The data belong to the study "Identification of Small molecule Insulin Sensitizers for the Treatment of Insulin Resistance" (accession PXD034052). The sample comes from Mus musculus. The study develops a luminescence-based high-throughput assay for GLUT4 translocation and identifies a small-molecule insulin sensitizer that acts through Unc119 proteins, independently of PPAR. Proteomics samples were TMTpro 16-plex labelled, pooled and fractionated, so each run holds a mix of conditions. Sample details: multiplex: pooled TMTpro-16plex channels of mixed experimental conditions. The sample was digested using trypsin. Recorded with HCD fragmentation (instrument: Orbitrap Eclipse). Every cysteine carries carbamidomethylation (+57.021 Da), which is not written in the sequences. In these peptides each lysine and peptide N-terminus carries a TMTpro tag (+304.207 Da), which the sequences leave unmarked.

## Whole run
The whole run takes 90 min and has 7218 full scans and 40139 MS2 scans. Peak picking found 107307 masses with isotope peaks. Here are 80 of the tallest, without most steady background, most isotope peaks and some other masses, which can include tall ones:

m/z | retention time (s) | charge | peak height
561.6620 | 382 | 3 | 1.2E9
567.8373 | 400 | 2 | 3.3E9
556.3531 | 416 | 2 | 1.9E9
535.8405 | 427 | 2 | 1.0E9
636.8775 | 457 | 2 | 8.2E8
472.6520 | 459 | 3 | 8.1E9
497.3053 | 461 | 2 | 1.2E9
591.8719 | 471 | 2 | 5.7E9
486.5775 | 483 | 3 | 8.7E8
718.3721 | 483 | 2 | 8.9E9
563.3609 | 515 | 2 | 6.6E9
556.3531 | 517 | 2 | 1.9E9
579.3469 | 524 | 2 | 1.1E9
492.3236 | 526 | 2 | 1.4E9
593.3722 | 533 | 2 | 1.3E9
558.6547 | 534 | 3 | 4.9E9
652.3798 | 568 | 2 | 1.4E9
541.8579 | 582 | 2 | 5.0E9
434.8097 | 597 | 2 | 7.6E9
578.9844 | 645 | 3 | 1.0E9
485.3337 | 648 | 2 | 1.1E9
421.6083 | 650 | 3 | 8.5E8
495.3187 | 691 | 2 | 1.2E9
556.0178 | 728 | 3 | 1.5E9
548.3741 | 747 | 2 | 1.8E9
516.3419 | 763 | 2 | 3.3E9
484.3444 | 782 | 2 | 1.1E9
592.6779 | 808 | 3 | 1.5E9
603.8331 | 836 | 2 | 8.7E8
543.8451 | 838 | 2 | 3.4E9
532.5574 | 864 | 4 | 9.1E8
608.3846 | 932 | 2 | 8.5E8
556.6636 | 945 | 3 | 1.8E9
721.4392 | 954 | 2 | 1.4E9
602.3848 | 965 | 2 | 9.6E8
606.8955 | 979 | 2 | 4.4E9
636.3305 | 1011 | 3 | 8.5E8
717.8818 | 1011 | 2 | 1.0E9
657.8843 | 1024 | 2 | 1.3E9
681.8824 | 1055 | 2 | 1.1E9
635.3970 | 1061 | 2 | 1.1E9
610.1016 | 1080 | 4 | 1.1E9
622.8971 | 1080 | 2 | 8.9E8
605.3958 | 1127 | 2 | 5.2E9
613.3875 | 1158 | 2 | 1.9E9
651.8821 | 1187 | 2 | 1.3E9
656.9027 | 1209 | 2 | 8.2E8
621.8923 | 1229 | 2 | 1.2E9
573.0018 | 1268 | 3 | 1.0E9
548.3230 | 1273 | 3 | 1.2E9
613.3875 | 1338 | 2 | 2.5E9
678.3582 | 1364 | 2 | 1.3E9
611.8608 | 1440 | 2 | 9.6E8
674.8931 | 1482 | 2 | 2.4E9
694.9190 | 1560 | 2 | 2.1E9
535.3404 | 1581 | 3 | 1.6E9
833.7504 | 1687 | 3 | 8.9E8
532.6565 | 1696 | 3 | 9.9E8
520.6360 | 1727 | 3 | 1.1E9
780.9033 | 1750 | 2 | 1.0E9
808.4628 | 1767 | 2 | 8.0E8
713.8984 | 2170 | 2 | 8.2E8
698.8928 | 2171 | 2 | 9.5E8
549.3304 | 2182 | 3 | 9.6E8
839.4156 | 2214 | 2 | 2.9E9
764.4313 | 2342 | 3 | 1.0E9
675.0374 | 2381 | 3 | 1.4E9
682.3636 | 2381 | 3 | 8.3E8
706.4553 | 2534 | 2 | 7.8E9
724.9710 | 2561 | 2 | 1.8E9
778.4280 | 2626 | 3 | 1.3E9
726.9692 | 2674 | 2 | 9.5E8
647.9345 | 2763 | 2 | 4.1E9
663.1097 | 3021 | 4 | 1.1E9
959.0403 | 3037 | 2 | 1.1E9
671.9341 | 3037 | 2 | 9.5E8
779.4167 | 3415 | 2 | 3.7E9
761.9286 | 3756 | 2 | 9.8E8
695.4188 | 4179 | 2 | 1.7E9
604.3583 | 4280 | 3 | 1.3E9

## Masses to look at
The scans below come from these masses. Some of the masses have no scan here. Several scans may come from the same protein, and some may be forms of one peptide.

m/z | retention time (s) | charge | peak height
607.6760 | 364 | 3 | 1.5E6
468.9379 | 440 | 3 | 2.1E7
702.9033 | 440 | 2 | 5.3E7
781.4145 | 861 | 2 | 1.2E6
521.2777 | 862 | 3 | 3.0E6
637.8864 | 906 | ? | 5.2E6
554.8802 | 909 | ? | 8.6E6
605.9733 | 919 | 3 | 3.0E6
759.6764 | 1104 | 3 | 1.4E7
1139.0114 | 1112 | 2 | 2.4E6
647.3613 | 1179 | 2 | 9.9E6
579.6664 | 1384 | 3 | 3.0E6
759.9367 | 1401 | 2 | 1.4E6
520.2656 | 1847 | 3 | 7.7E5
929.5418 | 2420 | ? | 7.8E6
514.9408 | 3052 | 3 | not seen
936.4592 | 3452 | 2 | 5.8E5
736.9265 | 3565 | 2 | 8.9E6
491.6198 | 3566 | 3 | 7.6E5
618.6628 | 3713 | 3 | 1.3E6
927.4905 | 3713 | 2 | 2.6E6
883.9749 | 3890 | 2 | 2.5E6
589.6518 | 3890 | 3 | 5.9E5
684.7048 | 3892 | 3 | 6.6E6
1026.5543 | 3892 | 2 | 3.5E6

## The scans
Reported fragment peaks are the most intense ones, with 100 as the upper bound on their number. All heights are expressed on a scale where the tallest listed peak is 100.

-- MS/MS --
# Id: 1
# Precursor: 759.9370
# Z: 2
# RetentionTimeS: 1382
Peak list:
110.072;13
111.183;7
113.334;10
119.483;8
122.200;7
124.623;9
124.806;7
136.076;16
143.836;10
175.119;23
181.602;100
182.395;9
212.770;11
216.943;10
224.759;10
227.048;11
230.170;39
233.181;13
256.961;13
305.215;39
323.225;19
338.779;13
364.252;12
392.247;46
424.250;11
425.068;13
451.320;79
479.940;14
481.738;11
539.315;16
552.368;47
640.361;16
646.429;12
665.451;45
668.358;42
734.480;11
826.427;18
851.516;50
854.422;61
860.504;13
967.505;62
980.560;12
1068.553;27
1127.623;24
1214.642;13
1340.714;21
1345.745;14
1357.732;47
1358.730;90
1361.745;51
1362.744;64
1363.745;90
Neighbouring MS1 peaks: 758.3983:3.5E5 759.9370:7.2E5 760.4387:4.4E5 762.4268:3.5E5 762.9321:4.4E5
Peptide candidates:
* SFEGELTK: 99%
Peak assignments: y1 at 451.320, b6 at 967.505, b5 at 854.422, y5 at 851.516, y2 at 552.368, b1 at 392.247, y3 at 665.451, b3 at 668.358, whole tag at 305.215, b7 at 1068.553, y7 at 1127.623, a5 at 826.427, b2 at 539.315, a3 at 640.361, y6 at 980.560, a1 at 364.252

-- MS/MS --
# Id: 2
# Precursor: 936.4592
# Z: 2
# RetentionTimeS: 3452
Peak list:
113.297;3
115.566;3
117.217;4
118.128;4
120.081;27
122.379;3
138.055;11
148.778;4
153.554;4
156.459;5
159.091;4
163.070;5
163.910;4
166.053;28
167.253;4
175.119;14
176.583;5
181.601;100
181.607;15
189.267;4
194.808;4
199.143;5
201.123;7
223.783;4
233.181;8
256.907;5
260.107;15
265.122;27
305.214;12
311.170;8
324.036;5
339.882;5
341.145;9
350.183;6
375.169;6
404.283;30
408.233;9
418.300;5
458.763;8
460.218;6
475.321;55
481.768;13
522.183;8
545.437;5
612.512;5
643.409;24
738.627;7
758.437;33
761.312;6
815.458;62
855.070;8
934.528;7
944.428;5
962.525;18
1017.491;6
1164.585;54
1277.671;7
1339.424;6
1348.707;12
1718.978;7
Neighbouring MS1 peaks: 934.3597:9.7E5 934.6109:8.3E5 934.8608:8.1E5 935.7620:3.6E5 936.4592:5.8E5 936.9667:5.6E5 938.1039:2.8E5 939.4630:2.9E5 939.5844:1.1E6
Peptide candidates:
* VAPADGFSDLAMQVM[+15.9949]: 90%
Peak assignments: b6 at 815.458, b2 at 475.321, b9 at 1164.585, b5 at 758.437, b1 at 404.283, y1 at 166.053, imm. F at 120.081, y2 at 265.122, b4 at 643.409, b7 at 962.525, internal MQ at 260.107, b11 at 1348.707, whole tag at 305.214, internal PADG at 341.145, b10 at 1277.671, a7 at 934.528, y2-CH4SO at 201.123, y3-H2O at 375.169

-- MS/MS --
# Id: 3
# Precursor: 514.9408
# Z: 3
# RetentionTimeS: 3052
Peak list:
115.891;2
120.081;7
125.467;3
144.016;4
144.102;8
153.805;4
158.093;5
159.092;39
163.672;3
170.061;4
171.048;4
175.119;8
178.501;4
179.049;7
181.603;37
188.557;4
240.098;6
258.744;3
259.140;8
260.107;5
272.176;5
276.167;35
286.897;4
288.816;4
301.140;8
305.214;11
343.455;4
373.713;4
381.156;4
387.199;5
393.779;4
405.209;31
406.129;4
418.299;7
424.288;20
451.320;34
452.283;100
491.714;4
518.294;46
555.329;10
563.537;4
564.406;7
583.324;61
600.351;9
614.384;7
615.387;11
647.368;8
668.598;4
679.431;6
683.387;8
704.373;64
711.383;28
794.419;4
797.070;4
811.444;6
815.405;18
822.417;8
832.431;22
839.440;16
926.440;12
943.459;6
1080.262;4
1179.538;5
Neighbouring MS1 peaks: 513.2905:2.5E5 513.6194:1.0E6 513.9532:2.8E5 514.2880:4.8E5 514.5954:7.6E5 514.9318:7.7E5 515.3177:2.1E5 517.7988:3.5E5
Peptide candidates:
* FMQQWLETR: 99%
Peak assignments: b1 at 452.283, y5 at 704.373, b2 at 583.324, y4 at 518.294, imm. W at 159.092, y2 at 276.167, y3 at 405.209, b3 at 711.383, y6 at 832.431, a1 at 424.288, y6-NH3 at 815.405, b4 at 839.440, whole tag at 305.214, a2 at 555.329, b4-NH3 at 822.417, y1 at 175.119, y2-NH3 at 259.140, a3 at 683.387, imm. F at 120.081, a4 at 811.444, y7-NH3 at 943.459, y3-H2O at 387.199, y1-NH3 at 158.093, internal MQ at 260.107

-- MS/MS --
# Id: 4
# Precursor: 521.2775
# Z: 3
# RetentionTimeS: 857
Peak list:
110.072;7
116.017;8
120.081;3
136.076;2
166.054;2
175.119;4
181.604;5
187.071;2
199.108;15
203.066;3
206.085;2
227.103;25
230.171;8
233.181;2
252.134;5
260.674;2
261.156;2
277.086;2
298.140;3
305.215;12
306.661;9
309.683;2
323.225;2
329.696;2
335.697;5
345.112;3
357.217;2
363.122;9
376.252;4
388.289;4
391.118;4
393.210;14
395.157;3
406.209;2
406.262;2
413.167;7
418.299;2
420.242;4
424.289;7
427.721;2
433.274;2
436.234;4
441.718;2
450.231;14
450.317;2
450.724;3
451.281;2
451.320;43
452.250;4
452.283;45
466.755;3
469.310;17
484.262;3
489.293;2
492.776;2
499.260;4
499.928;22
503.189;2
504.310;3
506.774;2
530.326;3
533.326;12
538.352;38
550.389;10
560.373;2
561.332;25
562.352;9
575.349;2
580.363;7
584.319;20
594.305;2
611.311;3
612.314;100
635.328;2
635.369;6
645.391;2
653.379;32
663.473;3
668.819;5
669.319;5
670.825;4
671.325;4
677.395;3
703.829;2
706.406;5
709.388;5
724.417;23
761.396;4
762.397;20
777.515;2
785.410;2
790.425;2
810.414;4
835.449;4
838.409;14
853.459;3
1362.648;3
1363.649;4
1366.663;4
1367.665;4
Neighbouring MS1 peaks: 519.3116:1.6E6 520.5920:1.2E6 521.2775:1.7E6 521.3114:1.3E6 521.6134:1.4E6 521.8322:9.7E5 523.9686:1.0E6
Peptide candidates:
* FCPEADSK: 99%
Peak assignments: b2 at 612.314, b1 at 452.283, y1 at 451.320, y2 at 538.352, y3 at 653.379, internal PE at 227.103, y4 at 724.417, a2 at 584.319, internal PE-CO at 199.108, b4 at 838.409, whole tag at 305.215, a1 at 424.289, internal PEAD at 413.167, y3-H2O at 635.369, y4-H2O at 706.406, a4 at 810.414, y5-H2O at 835.449, internal PEA at 298.140, imm. F at 120.081, y6-H2O²⁺ at 466.755, internal DS at 203.066, y5 at 853.459, b2-H2O at 594.305, internal AD at 187.071, y2-H2O²⁺ at 260.674

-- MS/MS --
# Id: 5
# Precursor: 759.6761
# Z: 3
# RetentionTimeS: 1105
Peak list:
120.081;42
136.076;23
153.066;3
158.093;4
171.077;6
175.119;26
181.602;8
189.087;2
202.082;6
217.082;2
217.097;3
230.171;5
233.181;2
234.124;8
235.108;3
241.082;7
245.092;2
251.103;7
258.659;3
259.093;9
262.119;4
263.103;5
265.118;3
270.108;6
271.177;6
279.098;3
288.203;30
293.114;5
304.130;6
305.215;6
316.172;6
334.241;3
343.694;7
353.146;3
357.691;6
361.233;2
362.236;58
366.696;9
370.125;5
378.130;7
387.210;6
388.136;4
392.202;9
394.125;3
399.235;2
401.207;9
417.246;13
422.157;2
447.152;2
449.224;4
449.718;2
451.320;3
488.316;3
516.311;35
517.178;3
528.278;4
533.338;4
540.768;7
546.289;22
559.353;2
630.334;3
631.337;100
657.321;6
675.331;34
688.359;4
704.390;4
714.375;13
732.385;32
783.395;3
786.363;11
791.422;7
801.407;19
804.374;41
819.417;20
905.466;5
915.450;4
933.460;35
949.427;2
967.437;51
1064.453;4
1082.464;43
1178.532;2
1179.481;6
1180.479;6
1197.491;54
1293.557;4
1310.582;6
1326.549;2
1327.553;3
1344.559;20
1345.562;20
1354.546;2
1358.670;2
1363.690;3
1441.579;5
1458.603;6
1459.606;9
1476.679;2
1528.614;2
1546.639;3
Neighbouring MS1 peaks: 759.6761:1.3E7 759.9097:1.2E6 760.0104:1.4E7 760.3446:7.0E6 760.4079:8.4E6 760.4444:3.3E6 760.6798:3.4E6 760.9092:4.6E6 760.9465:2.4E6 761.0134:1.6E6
Peptide candidates:
* GPGDTSNFDDYEEEEIR: 99%
Peak assignments: b4 at 631.337, b1 at 362.236, y9 at 1197.491, y7 at 967.437, y8 at 1082.464, imm. F at 120.081, y6 at 804.374, b3 at 516.311, b7 at 933.460, y5 at 675.331, b5 at 732.385, y2 at 288.203, y1 at 175.119, imm. Y at 136.076, y4 at 546.289, y10 isotope at 1345.562, y10 at 1344.559, b6 at 819.417, b6-H2O at 801.407, b5-H2O at 714.375, y3 at 417.246, y6-H2O at 786.363, internal EE at 259.093, y11 isotope at 1459.606, internal NF-CO at 234.124, internal EE-H2O at 241.082, internal DY-CO at 251.103, internal FDD at 378.130, a6 at 791.422, internal TS-H2O at 171.077, y11 at 1458.603, whole tag at 305.215, internal SN at 202.082, b10 at 1310.582, y9-H2O isotope at 1180.479, y5-H2O at 657.321, y9-H2O at 1179.481, y2-NH3 at 271.177, internal PGD at 270.108, internal FD at 263.103, internal YE at 293.114, internal EEE-H2O at 370.125, a7 at 905.466, y11-NH3 at 1441.579, b10-NH3 at 1293.557, b7-H2O at 915.450, y8-H2O at 1064.453, a5 at 704.390, y1-NH3 at 158.093, internal EEE at 388.136, internal NF at 262.119, y4-H2O at 528.278, internal FD-CO at 235.108, a1 at 334.241, internal DY at 279.098, y10-H2O isotope at 1327.553, internal YE-CO at 265.118, internal EEEE at 517.178, internal DDY at 394.125, a3 at 488.316, y7-H2O at 949.427, internal DT at 217.082, y10-H2O at 1326.549, internal TS at 189.087, b9-NH3 at 1178.532, y3-H2O at 399.235, y12-NH3 at 1528.614, internal YEE at 422.157

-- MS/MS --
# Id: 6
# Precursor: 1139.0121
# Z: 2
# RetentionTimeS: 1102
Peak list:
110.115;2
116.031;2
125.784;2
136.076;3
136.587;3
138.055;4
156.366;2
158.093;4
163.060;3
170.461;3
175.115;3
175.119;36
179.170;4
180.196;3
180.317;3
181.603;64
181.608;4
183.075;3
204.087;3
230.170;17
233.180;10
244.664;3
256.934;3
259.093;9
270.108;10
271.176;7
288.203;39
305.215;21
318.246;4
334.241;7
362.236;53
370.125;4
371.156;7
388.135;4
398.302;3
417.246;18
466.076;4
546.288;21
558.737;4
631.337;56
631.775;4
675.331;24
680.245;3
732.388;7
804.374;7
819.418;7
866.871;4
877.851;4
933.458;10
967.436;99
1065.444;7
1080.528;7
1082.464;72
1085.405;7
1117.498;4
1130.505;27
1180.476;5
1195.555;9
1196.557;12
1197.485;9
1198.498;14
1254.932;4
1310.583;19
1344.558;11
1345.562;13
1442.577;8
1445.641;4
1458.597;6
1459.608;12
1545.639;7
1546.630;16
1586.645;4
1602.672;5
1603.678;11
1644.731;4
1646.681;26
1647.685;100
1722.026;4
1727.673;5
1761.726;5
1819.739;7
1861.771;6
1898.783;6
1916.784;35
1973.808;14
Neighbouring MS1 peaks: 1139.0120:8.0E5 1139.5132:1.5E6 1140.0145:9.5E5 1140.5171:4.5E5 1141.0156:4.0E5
The same neutral mass as scan 5, in a different charge state and at about the same time. The peaks in common include scan 5's y4, y5, y6, y7, y8, y9, y10 and y11.
Peptide candidates:
* GPGDTSNFDDYEEEEIR: 99%
Peak assignments: y7 at 967.436, y8 at 1082.464, b4 at 631.337, b1 at 362.236, y2 at 288.203, y1 at 175.119, precursor-NH3²⁺ at 1130.505, y13 at 1646.681, y5 at 675.331, y4 at 546.288, whole tag at 305.215, b10 at 1310.583, y3 at 417.246, y9 isotope at 1198.498, y10 isotope at 1345.562, b9 isotope at 1196.557, y10 at 1344.558, b7 at 933.458, internal PGD at 270.108, y9 at 1197.485, b9 at 1195.555, internal EE at 259.093, y8-NH3 at 1065.444, b8 at 1080.528, b6 at 819.418, b5 at 732.388, y2-NH3 at 271.176, y6 at 804.374, a1 at 334.241, internal PGDT at 371.156, y12 at 1545.639, y11 at 1458.597, y1-NH3 at 158.093, internal EEE at 388.135, internal EEE-H2O at 370.125, imm. Y at 136.076

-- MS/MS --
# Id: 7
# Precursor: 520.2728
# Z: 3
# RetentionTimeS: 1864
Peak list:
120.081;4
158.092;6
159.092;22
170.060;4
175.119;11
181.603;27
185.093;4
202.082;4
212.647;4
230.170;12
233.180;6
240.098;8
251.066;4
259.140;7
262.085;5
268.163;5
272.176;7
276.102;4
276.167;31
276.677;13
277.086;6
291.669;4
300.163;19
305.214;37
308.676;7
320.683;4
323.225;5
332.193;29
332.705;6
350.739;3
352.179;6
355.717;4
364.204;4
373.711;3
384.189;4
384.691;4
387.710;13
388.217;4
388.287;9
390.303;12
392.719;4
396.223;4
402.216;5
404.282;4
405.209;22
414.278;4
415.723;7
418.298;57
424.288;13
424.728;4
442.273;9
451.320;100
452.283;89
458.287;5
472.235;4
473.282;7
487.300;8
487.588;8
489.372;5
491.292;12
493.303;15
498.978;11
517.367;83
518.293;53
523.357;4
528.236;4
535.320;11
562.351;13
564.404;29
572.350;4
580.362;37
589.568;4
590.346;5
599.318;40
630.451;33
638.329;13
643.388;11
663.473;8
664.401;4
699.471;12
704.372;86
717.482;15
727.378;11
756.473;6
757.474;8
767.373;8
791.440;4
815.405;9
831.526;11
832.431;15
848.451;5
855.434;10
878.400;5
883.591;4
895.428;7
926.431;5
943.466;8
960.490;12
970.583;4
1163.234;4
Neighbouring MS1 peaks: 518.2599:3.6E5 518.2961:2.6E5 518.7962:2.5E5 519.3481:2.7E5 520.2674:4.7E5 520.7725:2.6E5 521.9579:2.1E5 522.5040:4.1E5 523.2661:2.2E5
Against scan 3, the neutral mass is about 16.00 Da heavier. Recurring here: scan 3's b1, y1, y2, y3, y4, y5 and y6. Moved by the same mass: that scan's b2 to 599.318, b3 to 727.378, b4 to 855.434.
Peptide candidates:
* FM[+15.9949]QQWLETR: 99%
Peak assignments: b1 at 452.283, y5 at 704.372, y4 at 518.293, b2 at 599.318, whole tag at 305.214, y2 at 276.167, y3 at 405.209, imm. W at 159.092, y6 at 832.431, a1 at 424.288, y7 at 960.490, b3 at 727.378, b2-CH4SO at 535.320, y1 at 175.119, b4 at 855.434, y6-NH3 at 815.405, y7-NH3 at 943.466, y2-NH3 at 259.140, y1-NH3 at 158.092, imm. F at 120.081, b4-CH4SO at 791.440, y7-NH3²⁺ at 472.235

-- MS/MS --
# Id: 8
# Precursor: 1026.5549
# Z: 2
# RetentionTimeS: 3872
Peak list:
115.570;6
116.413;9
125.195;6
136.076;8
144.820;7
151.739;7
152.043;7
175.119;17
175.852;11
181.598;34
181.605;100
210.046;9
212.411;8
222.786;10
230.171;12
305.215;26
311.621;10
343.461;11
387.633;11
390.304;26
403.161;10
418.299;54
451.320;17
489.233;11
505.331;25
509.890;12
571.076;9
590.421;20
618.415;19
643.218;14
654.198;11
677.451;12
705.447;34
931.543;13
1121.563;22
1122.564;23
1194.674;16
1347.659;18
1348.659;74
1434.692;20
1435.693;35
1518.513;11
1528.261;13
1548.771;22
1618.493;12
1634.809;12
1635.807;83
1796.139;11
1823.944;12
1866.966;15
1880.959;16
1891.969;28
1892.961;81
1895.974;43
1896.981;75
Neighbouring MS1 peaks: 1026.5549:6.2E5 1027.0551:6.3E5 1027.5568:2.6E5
Peptide candidates:
* ISLSPEYVYSVSTFR: 90%
Peak assignments: b1 at 418.299, y12 isotope at 1435.693, b4 at 705.447, whole tag at 305.215, a1 at 390.304, b2 at 505.331, y9 isotope at 1122.564, y9 at 1121.563, y12 at 1434.692, a3 at 590.421, b3 at 618.415, y11 at 1347.659, y1 at 175.119, b6 at 931.543, y14 at 1634.809, a4 at 677.451, internal PEYV at 489.233, imm. Y at 136.076

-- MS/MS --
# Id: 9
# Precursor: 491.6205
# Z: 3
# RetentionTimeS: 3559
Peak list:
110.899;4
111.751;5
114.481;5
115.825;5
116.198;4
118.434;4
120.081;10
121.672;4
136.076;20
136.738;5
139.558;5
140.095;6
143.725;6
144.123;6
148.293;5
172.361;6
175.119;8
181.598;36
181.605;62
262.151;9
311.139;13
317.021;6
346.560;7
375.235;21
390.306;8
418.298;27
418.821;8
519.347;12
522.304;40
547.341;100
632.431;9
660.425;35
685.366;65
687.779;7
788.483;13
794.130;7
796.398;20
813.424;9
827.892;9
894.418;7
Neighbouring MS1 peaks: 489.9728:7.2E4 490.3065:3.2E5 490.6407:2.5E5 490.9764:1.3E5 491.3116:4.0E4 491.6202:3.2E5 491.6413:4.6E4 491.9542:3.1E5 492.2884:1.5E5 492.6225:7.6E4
Peptide candidates:
* LELQYFISR: 99%
Peak assignments: b2 at 547.341, y5 at 685.366, y4 at 522.304, b3 at 660.425, b1 at 418.298, y3 at 375.235, imm. Y at 136.076, y6-NH3 at 796.398, internal YF at 311.139, b4 at 788.483, a2 at 519.347, imm. F at 120.081, a3 at 632.431, y2 at 262.151, y6 at 813.424, a1 at 390.306, y1 at 175.119

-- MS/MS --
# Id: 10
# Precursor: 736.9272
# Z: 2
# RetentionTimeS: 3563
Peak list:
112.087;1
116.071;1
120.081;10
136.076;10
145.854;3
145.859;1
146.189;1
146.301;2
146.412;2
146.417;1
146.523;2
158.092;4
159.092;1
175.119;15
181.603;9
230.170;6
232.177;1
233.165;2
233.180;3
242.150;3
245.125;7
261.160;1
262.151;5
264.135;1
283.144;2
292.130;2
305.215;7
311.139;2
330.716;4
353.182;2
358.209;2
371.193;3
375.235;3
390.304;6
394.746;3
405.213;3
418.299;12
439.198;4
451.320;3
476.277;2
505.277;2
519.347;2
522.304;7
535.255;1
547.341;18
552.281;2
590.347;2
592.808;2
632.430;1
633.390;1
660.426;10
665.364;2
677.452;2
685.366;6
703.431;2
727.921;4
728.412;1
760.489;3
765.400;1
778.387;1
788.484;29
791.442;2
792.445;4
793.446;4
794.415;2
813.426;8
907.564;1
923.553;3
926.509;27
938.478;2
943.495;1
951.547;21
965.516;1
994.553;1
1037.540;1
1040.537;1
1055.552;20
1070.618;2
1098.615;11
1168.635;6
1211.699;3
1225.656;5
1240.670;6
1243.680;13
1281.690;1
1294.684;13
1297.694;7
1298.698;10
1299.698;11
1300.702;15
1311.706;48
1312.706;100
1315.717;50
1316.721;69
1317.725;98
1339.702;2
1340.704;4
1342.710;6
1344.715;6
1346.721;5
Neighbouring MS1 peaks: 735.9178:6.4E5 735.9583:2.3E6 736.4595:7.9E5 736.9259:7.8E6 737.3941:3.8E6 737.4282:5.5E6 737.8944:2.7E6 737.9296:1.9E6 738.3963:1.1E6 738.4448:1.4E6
The same neutral mass as scan 9, at another charge and at about the same time. Recurring here: scan 9's b3, b4, y1, y2, y3, y4, y5 and y6.
Peptide candidates:
* LELQYFISR: 99%
Peak assignments: b4 at 788.484, y7 at 926.509, b5 at 951.547, y8 at 1055.552, b2 at 547.341, y1 at 175.119, b1 at 418.299, b6 at 1098.615, b3 at 660.426, imm. Y at 136.076, imm. F at 120.081, y6 at 813.426, whole tag at 305.215, y2-NH3 at 245.125, y4 at 522.304, a1 at 390.304, y5 at 685.366, y2 at 262.151, precursor-H2O²⁺ at 727.921, y1-NH3 at 158.092, internal QYF at 439.198, b7 at 1211.699, a5 at 923.553, internal ELQ at 371.193, y3 at 375.235, a4 at 760.489, internal LQY at 405.213, y3-NH3 at 358.209, a6 at 1070.618, internal ELQ-H2O at 353.182, a2 at 519.347, y4-NH3 at 505.277, internal LQYF at 552.281, y8-H2O at 1037.540, precursor-NH3²⁺ at 728.412, a3 at 632.430, imm. R-NH3 at 112.087

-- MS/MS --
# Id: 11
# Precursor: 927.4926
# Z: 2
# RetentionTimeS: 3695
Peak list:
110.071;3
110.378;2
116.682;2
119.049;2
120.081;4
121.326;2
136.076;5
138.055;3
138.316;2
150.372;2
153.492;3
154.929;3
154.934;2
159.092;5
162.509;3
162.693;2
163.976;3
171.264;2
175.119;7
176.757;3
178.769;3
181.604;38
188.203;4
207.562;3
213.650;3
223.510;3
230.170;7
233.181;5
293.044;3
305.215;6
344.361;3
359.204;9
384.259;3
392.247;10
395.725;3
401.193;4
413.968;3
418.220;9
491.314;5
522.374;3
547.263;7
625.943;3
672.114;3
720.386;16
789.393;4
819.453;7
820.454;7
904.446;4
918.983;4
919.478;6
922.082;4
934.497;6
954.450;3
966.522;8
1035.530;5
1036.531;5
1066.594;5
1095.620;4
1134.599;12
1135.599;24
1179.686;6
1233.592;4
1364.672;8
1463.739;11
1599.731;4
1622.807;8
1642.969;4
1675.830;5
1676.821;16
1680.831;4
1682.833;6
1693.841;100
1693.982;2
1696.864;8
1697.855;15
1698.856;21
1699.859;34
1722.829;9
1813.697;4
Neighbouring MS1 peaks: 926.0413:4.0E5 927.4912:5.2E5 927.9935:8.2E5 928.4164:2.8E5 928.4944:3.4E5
Peptide candidates:
* SVNDVFVIEEWGR: 99%
Peak assignments: b4 at 720.386, y9 at 1134.599, b1 at 392.247, y3 at 418.220, b6 at 966.522, b5 at 819.453, y4 at 547.263, y1 at 175.119, precursor-NH3²⁺ isotope at 919.478, whole tag at 305.215, imm. W at 159.092, y8 isotope at 1036.531, b2 at 491.314, y8 at 1035.530, imm. F at 120.081, y3-NH3 at 401.193, precursor-NH3²⁺ at 918.983, y6 at 789.393

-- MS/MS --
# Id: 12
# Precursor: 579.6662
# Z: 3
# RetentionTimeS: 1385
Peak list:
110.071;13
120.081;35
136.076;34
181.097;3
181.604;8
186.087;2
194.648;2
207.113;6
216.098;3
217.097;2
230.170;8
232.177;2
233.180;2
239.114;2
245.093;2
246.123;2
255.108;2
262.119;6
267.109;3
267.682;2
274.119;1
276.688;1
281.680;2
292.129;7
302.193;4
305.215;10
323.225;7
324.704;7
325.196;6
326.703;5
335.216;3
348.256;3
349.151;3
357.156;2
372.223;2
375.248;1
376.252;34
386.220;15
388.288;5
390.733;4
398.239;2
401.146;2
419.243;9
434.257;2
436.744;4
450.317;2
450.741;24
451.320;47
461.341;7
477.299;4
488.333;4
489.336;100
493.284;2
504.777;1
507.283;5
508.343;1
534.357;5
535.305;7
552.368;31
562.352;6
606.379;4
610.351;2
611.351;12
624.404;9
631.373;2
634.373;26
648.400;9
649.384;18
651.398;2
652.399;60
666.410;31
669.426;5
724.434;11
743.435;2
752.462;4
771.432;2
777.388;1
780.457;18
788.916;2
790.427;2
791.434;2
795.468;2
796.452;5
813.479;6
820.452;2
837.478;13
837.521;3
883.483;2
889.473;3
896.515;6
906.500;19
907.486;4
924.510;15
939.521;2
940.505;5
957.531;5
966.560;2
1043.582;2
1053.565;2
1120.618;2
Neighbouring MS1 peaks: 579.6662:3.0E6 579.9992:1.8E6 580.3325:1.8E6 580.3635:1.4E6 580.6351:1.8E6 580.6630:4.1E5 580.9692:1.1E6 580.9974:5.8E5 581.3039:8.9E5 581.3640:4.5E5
Peptide candidates:
* AIYQGSFNTK: 99%
Peak assignments: b2 at 489.336, b3 at 652.399, y1 at 451.320, imm. F at 120.081, b1 at 376.252, imm. Y at 136.076, y2 at 552.368, y3 at 666.410, b6-H2O at 906.500, b4 at 780.457, y3-NH3 at 649.384, b6 at 924.510, b5 at 837.478, whole tag at 305.215, y3-H2O at 648.400, a3 at 624.404, internal YQ at 292.129, a2 at 461.341, y3-H2O²⁺ at 324.704, y4 at 813.479, y3-NH3²⁺ at 325.196, a6 at 896.515, internal FN at 262.119, y6-NH3 at 940.505, y4-NH3 at 796.452, y2-H2O at 534.357, y6 at 957.531, b6-NH3 at 907.486, a4 at 752.462, a1 at 348.256, internal YQG at 349.151, internal NT at 216.098, y4-H2O at 795.468, internal QG at 186.087, b5-NH3 at 820.452, b7-H2O at 1053.565, y2-H2O²⁺ at 267.682, y6-H2O at 939.521, y4-H2O²⁺ at 398.239, y5-NH3 at 883.483, y2²⁺ at 276.688

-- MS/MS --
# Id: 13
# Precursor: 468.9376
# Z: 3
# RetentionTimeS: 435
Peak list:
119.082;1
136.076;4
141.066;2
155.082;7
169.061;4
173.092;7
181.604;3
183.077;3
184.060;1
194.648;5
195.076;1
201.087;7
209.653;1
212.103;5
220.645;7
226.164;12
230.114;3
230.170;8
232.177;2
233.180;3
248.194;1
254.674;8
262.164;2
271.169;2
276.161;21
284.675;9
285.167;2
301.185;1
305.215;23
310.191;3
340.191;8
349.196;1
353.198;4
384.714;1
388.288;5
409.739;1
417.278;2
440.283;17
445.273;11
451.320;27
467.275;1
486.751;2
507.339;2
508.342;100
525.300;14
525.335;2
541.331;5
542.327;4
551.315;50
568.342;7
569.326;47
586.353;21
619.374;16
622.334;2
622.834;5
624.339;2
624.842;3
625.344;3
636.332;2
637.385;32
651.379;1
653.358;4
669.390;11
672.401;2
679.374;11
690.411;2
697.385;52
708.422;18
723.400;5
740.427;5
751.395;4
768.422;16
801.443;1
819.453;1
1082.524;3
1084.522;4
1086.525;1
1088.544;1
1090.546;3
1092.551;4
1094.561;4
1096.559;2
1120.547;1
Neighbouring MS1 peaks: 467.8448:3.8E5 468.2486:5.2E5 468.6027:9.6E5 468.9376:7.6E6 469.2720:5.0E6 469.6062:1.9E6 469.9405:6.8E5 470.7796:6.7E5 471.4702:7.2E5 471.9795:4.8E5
Peptide candidates:
* YTQAEGK: 95%
Peak assignments: y2 at 508.342, b3 at 697.385, b2-H2O at 551.315, b2 at 569.326, y3 at 637.385, y1 at 451.320, whole tag at 305.215, y4 at 708.422, a1 at 440.283, y3-H2O at 619.374, b4 at 768.422, y1²⁺ at 226.164, a3 at 669.390, b3-H2O at 679.374, y2²⁺ at 254.674, internal AE at 201.087, internal AE-CO at 173.092, a2 at 541.331, internal TQ-H2O at 212.103, a4 at 740.427, b4-NH3 at 751.395, imm. Y at 136.076, internal TQ at 230.114, y3-H2O²⁺ at 310.191, internal AE-H2O at 183.077, y4-H2O at 690.411, y5-H2O²⁺ at 409.739, y5-NH3 at 819.453

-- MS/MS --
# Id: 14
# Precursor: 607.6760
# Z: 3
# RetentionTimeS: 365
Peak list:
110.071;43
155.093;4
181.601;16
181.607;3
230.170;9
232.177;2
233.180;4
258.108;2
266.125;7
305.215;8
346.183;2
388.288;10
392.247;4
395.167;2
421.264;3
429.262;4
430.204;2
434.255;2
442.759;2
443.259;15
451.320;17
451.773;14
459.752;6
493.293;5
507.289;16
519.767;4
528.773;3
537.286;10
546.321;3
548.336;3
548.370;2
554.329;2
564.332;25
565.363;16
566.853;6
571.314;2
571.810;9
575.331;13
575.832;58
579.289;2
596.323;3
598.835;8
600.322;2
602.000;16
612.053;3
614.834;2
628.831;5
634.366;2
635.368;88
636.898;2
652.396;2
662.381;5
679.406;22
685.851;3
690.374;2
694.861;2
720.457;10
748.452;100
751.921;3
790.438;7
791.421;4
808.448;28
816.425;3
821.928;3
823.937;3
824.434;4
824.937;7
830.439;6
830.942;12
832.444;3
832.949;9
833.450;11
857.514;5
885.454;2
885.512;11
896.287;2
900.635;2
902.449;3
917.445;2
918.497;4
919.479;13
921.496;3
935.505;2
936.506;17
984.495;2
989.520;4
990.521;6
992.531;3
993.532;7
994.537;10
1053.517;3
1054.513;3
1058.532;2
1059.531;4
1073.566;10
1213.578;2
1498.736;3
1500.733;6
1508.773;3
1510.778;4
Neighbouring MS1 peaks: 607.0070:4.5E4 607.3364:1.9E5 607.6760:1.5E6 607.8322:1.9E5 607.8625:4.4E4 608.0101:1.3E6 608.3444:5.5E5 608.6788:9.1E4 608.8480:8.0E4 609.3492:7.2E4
Peptide candidates:
* STAALHQENNK: 99%
Peak assignments: b5 at 748.452, b4 at 635.368, imm. H at 110.071, y4 at 808.448, b3 at 564.332, y3 at 679.406, y1 at 451.320, y5 at 936.506, y2 at 565.363, precursor-NH3³⁺ at 602.000, b7²⁺ at 507.289, b6²⁺ at 443.259, y5-NH3 at 919.479, b6 at 885.512, a5 at 720.457, y6 at 1073.566, y6²⁺ at 537.286, b8²⁺ at 571.810, whole tag at 305.215, internal HQ at 266.125, y4-H2O at 790.438, y5-H2O²⁺ at 459.752, b2 at 493.293, a6 at 857.514, y3-NH3 at 662.381, b9²⁺ at 628.831, y5-H2O at 918.497, b1 at 392.247, y4-NH3 at 791.421, y2-NH3 at 548.336, b3-H2O at 546.321, y6-NH3²⁺ at 528.773, b10²⁺ at 685.851, internal HQE at 395.167, internal QE at 258.108, b6-H2O²⁺ at 434.255

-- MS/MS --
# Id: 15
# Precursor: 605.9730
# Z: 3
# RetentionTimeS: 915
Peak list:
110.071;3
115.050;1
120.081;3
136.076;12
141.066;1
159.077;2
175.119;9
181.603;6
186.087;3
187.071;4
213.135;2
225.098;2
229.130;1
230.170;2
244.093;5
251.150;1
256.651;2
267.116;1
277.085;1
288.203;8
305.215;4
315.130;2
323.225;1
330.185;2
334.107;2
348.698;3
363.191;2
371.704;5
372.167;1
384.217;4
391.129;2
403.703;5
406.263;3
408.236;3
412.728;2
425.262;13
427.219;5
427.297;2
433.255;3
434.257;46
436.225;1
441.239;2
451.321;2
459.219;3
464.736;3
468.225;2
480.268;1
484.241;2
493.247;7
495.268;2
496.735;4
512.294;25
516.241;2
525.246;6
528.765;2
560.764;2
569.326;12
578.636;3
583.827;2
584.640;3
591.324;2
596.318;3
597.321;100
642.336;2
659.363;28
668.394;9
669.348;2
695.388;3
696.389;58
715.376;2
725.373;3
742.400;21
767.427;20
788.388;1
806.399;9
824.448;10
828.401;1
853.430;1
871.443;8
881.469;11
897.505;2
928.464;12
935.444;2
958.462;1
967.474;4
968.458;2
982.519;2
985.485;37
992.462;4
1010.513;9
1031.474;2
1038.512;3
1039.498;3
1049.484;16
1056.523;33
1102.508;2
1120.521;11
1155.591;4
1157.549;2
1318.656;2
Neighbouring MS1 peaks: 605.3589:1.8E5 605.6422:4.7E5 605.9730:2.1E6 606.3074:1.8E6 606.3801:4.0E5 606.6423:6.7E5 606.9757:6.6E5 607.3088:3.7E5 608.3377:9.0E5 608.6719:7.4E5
Peptide candidates:
* EYVAGGEM[+15.9949]FSHLR: 99%
Peak assignments: b2 at 597.321, b3 at 696.389, b1 at 434.257, y9-CH4SO at 985.485, y10-CH4SO at 1056.523, y5 at 659.363, y4 at 512.294, y6-CH4SO at 742.400, b4 at 767.427, y9 at 1049.484, y3 at 425.262, imm. Y at 136.076, a2 at 569.326, y8-CH4SO at 928.464, y10 at 1120.521, b6 at 881.469, b5 at 824.448, y1 at 175.119, b7 at 1010.513, y6 at 806.399, a3 at 668.394, y2 at 288.203, y7-CH4SO at 871.443, y9-CH4SO²⁺ at 493.247, y9²⁺ at 525.246, y6²⁺ at 403.703, internal GGE at 244.093, y6-CH4SO²⁺ at 371.704, y8 at 992.462, whole tag at 305.215, internal GE at 187.071, y11-CH4SO at 1155.591, y8²⁺ at 496.735, a1 at 406.263, y8-CH4SO²⁺ at 464.736, precursor-CH4SO³⁺ at 584.640, y3-NH3 at 408.236, y7-H2O²⁺ at 459.219, imm. F at 120.081, internal AGG at 186.087, imm. H at 110.071, a7 at 982.519, y4²⁺ at 256.651, y5-NH3 at 642.336, internal GGEM[+15.9949] at 391.129, y7 at 935.444, internal GEM[+15.9949] at 334.107, y10-H2O at 1102.508, y5²⁺ at 330.185, y10-CH4SO²⁺ at 528.765, internal GE-CO at 159.077, y3²⁺ at 213.135, y9-H2O at 1031.474, internal SH at 225.098, y12-CH4SO at 1318.656, y9-H2O²⁺ at 516.241, b8 at 1157.549, internal AGGE at 315.130, y10²⁺ at 560.764, y4-NH3 at 495.268, y7²⁺ at 468.225, y7-CH4SO²⁺ at 436.225, internal HL at 251.150, internal EM[+15.9949] at 277.085, internal FSH at 372.167, y6-H2O at 788.388, internal GG at 115.050

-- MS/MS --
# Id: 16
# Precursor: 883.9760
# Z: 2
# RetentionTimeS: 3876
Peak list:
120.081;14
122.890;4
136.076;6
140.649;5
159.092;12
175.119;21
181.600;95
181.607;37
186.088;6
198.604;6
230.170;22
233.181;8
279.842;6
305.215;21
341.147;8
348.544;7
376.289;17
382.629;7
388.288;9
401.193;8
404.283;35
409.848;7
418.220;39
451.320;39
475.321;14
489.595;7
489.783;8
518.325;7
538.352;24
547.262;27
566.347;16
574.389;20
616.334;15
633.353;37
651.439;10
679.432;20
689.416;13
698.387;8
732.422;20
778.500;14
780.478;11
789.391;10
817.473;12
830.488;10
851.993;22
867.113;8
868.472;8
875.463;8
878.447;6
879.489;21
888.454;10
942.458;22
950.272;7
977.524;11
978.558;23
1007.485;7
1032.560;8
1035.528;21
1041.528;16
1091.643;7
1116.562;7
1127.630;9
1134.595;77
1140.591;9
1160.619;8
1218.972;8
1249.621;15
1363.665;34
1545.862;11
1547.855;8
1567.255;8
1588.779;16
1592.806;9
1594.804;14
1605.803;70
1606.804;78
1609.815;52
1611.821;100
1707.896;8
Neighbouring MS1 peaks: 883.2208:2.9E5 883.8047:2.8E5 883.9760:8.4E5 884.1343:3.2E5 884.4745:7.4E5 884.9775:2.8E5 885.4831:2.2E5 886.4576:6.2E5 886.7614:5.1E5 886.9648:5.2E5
Relative to scan 11, this peptide measures about 87.03 Da lighter. The peaks in common include that scan's y1, y3, y4, y6, y8 and y9. Moved by the same mass: that scan's b2 to 404.283 (b1 here), b4 to 633.353 (b3 here), b5 to 732.422 (b4 here), b6 to 879.489 (b5 here).
Peptide candidates:
* VNDVFVIEEWGR: 99%
Peak assignments: y9 at 1134.595, y3 at 418.220, b3 at 633.353, b1 at 404.283, y11 at 1363.665, y4 at 547.262, b6 at 978.558, y1 at 175.119, b5 at 879.489, whole tag at 305.215, y8 at 1035.528, b4 at 732.422, a1 at 376.289, y10 at 1249.621, imm. F at 120.081, imm. W at 159.092, y6 at 789.391, y7 at 888.454, precursor-NH3²⁺ at 875.463, y3-NH3 at 401.193, b2 at 518.325, b7 at 1091.643

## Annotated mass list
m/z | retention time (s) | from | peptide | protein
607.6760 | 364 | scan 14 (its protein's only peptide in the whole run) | STAALHQENNK | Filip1l (rests on one peptide)
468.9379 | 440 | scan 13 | YTQAEGK | Acyp1
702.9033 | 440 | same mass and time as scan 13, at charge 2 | YTQAEGK | Acyp1
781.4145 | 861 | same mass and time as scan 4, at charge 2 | FCPEADSK | Glg1
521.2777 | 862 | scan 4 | FCPEADSK | Glg1
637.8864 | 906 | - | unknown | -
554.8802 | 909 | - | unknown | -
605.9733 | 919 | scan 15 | EYVAGGEM[+15.9949]FSHLR | Prkaca
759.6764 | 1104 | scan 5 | GPGDTSNFDDYEEEEIR | Prkaca
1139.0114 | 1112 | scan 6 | GPGDTSNFDDYEEEEIR | Prkaca
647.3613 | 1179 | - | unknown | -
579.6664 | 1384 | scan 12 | AIYQGSFNTK | Col6a3
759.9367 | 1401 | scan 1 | SFEGELTK | Serpinf1
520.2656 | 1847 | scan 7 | FM[+15.9949]QQWLETR | Acyp1
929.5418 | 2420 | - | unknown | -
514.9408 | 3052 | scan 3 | FMQQWLETR | Acyp1
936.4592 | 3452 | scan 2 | VAPADGFSDLAMQVM[+15.9949] | Glg1
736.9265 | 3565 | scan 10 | LELQYFISR | Glg1
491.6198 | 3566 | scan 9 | LELQYFISR | Glg1
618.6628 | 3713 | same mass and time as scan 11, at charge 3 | SVNDVFVIEEWGR | Prdx5
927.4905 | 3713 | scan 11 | SVNDVFVIEEWGR | Prdx5
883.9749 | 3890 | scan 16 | VNDVFVIEEWGR | Prdx5
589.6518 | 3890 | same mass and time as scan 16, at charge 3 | VNDVFVIEEWGR | Prdx5
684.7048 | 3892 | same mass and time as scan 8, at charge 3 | ISLSPEYVYSVSTFR | Col6a3
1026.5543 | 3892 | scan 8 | ISLSPEYVYSVSTFR | Col6a3

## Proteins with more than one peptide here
- Scans 2, 4, 9 and 10: 3 peptides of Golgi apparatus protein 1 (Glg1, Q61543). These scans cover residues 543-551, 887-894 and 1121-1135 of its 1175 residues.
- Scans 3, 7 and 13: 2 peptides of Acylphosphatase-1 (Acyp1, P56376). These scans cover residues 26-32 and 61-69 of its 99 residues.
- Scans 5, 6 and 15: 2 peptides of cAMP-dependent protein kinase catalytic subunit alpha (Prkaca, P05132). These scans cover residues 122-134 and 321-337 of its 351 residues.
- Scans 8 and 12: 2 peptides of Collagen alpha-3(VI) chain (Col6a3, E9PWQ3). These scans cover residues 1378-1392 and 3184-3193 of its 3284 residues.
- Scans 11 and 16: 2 peptides of Peroxiredoxin-5, mitochondrial (Prdx5, P99029). These scans cover residues 123-135 of its 210 residues.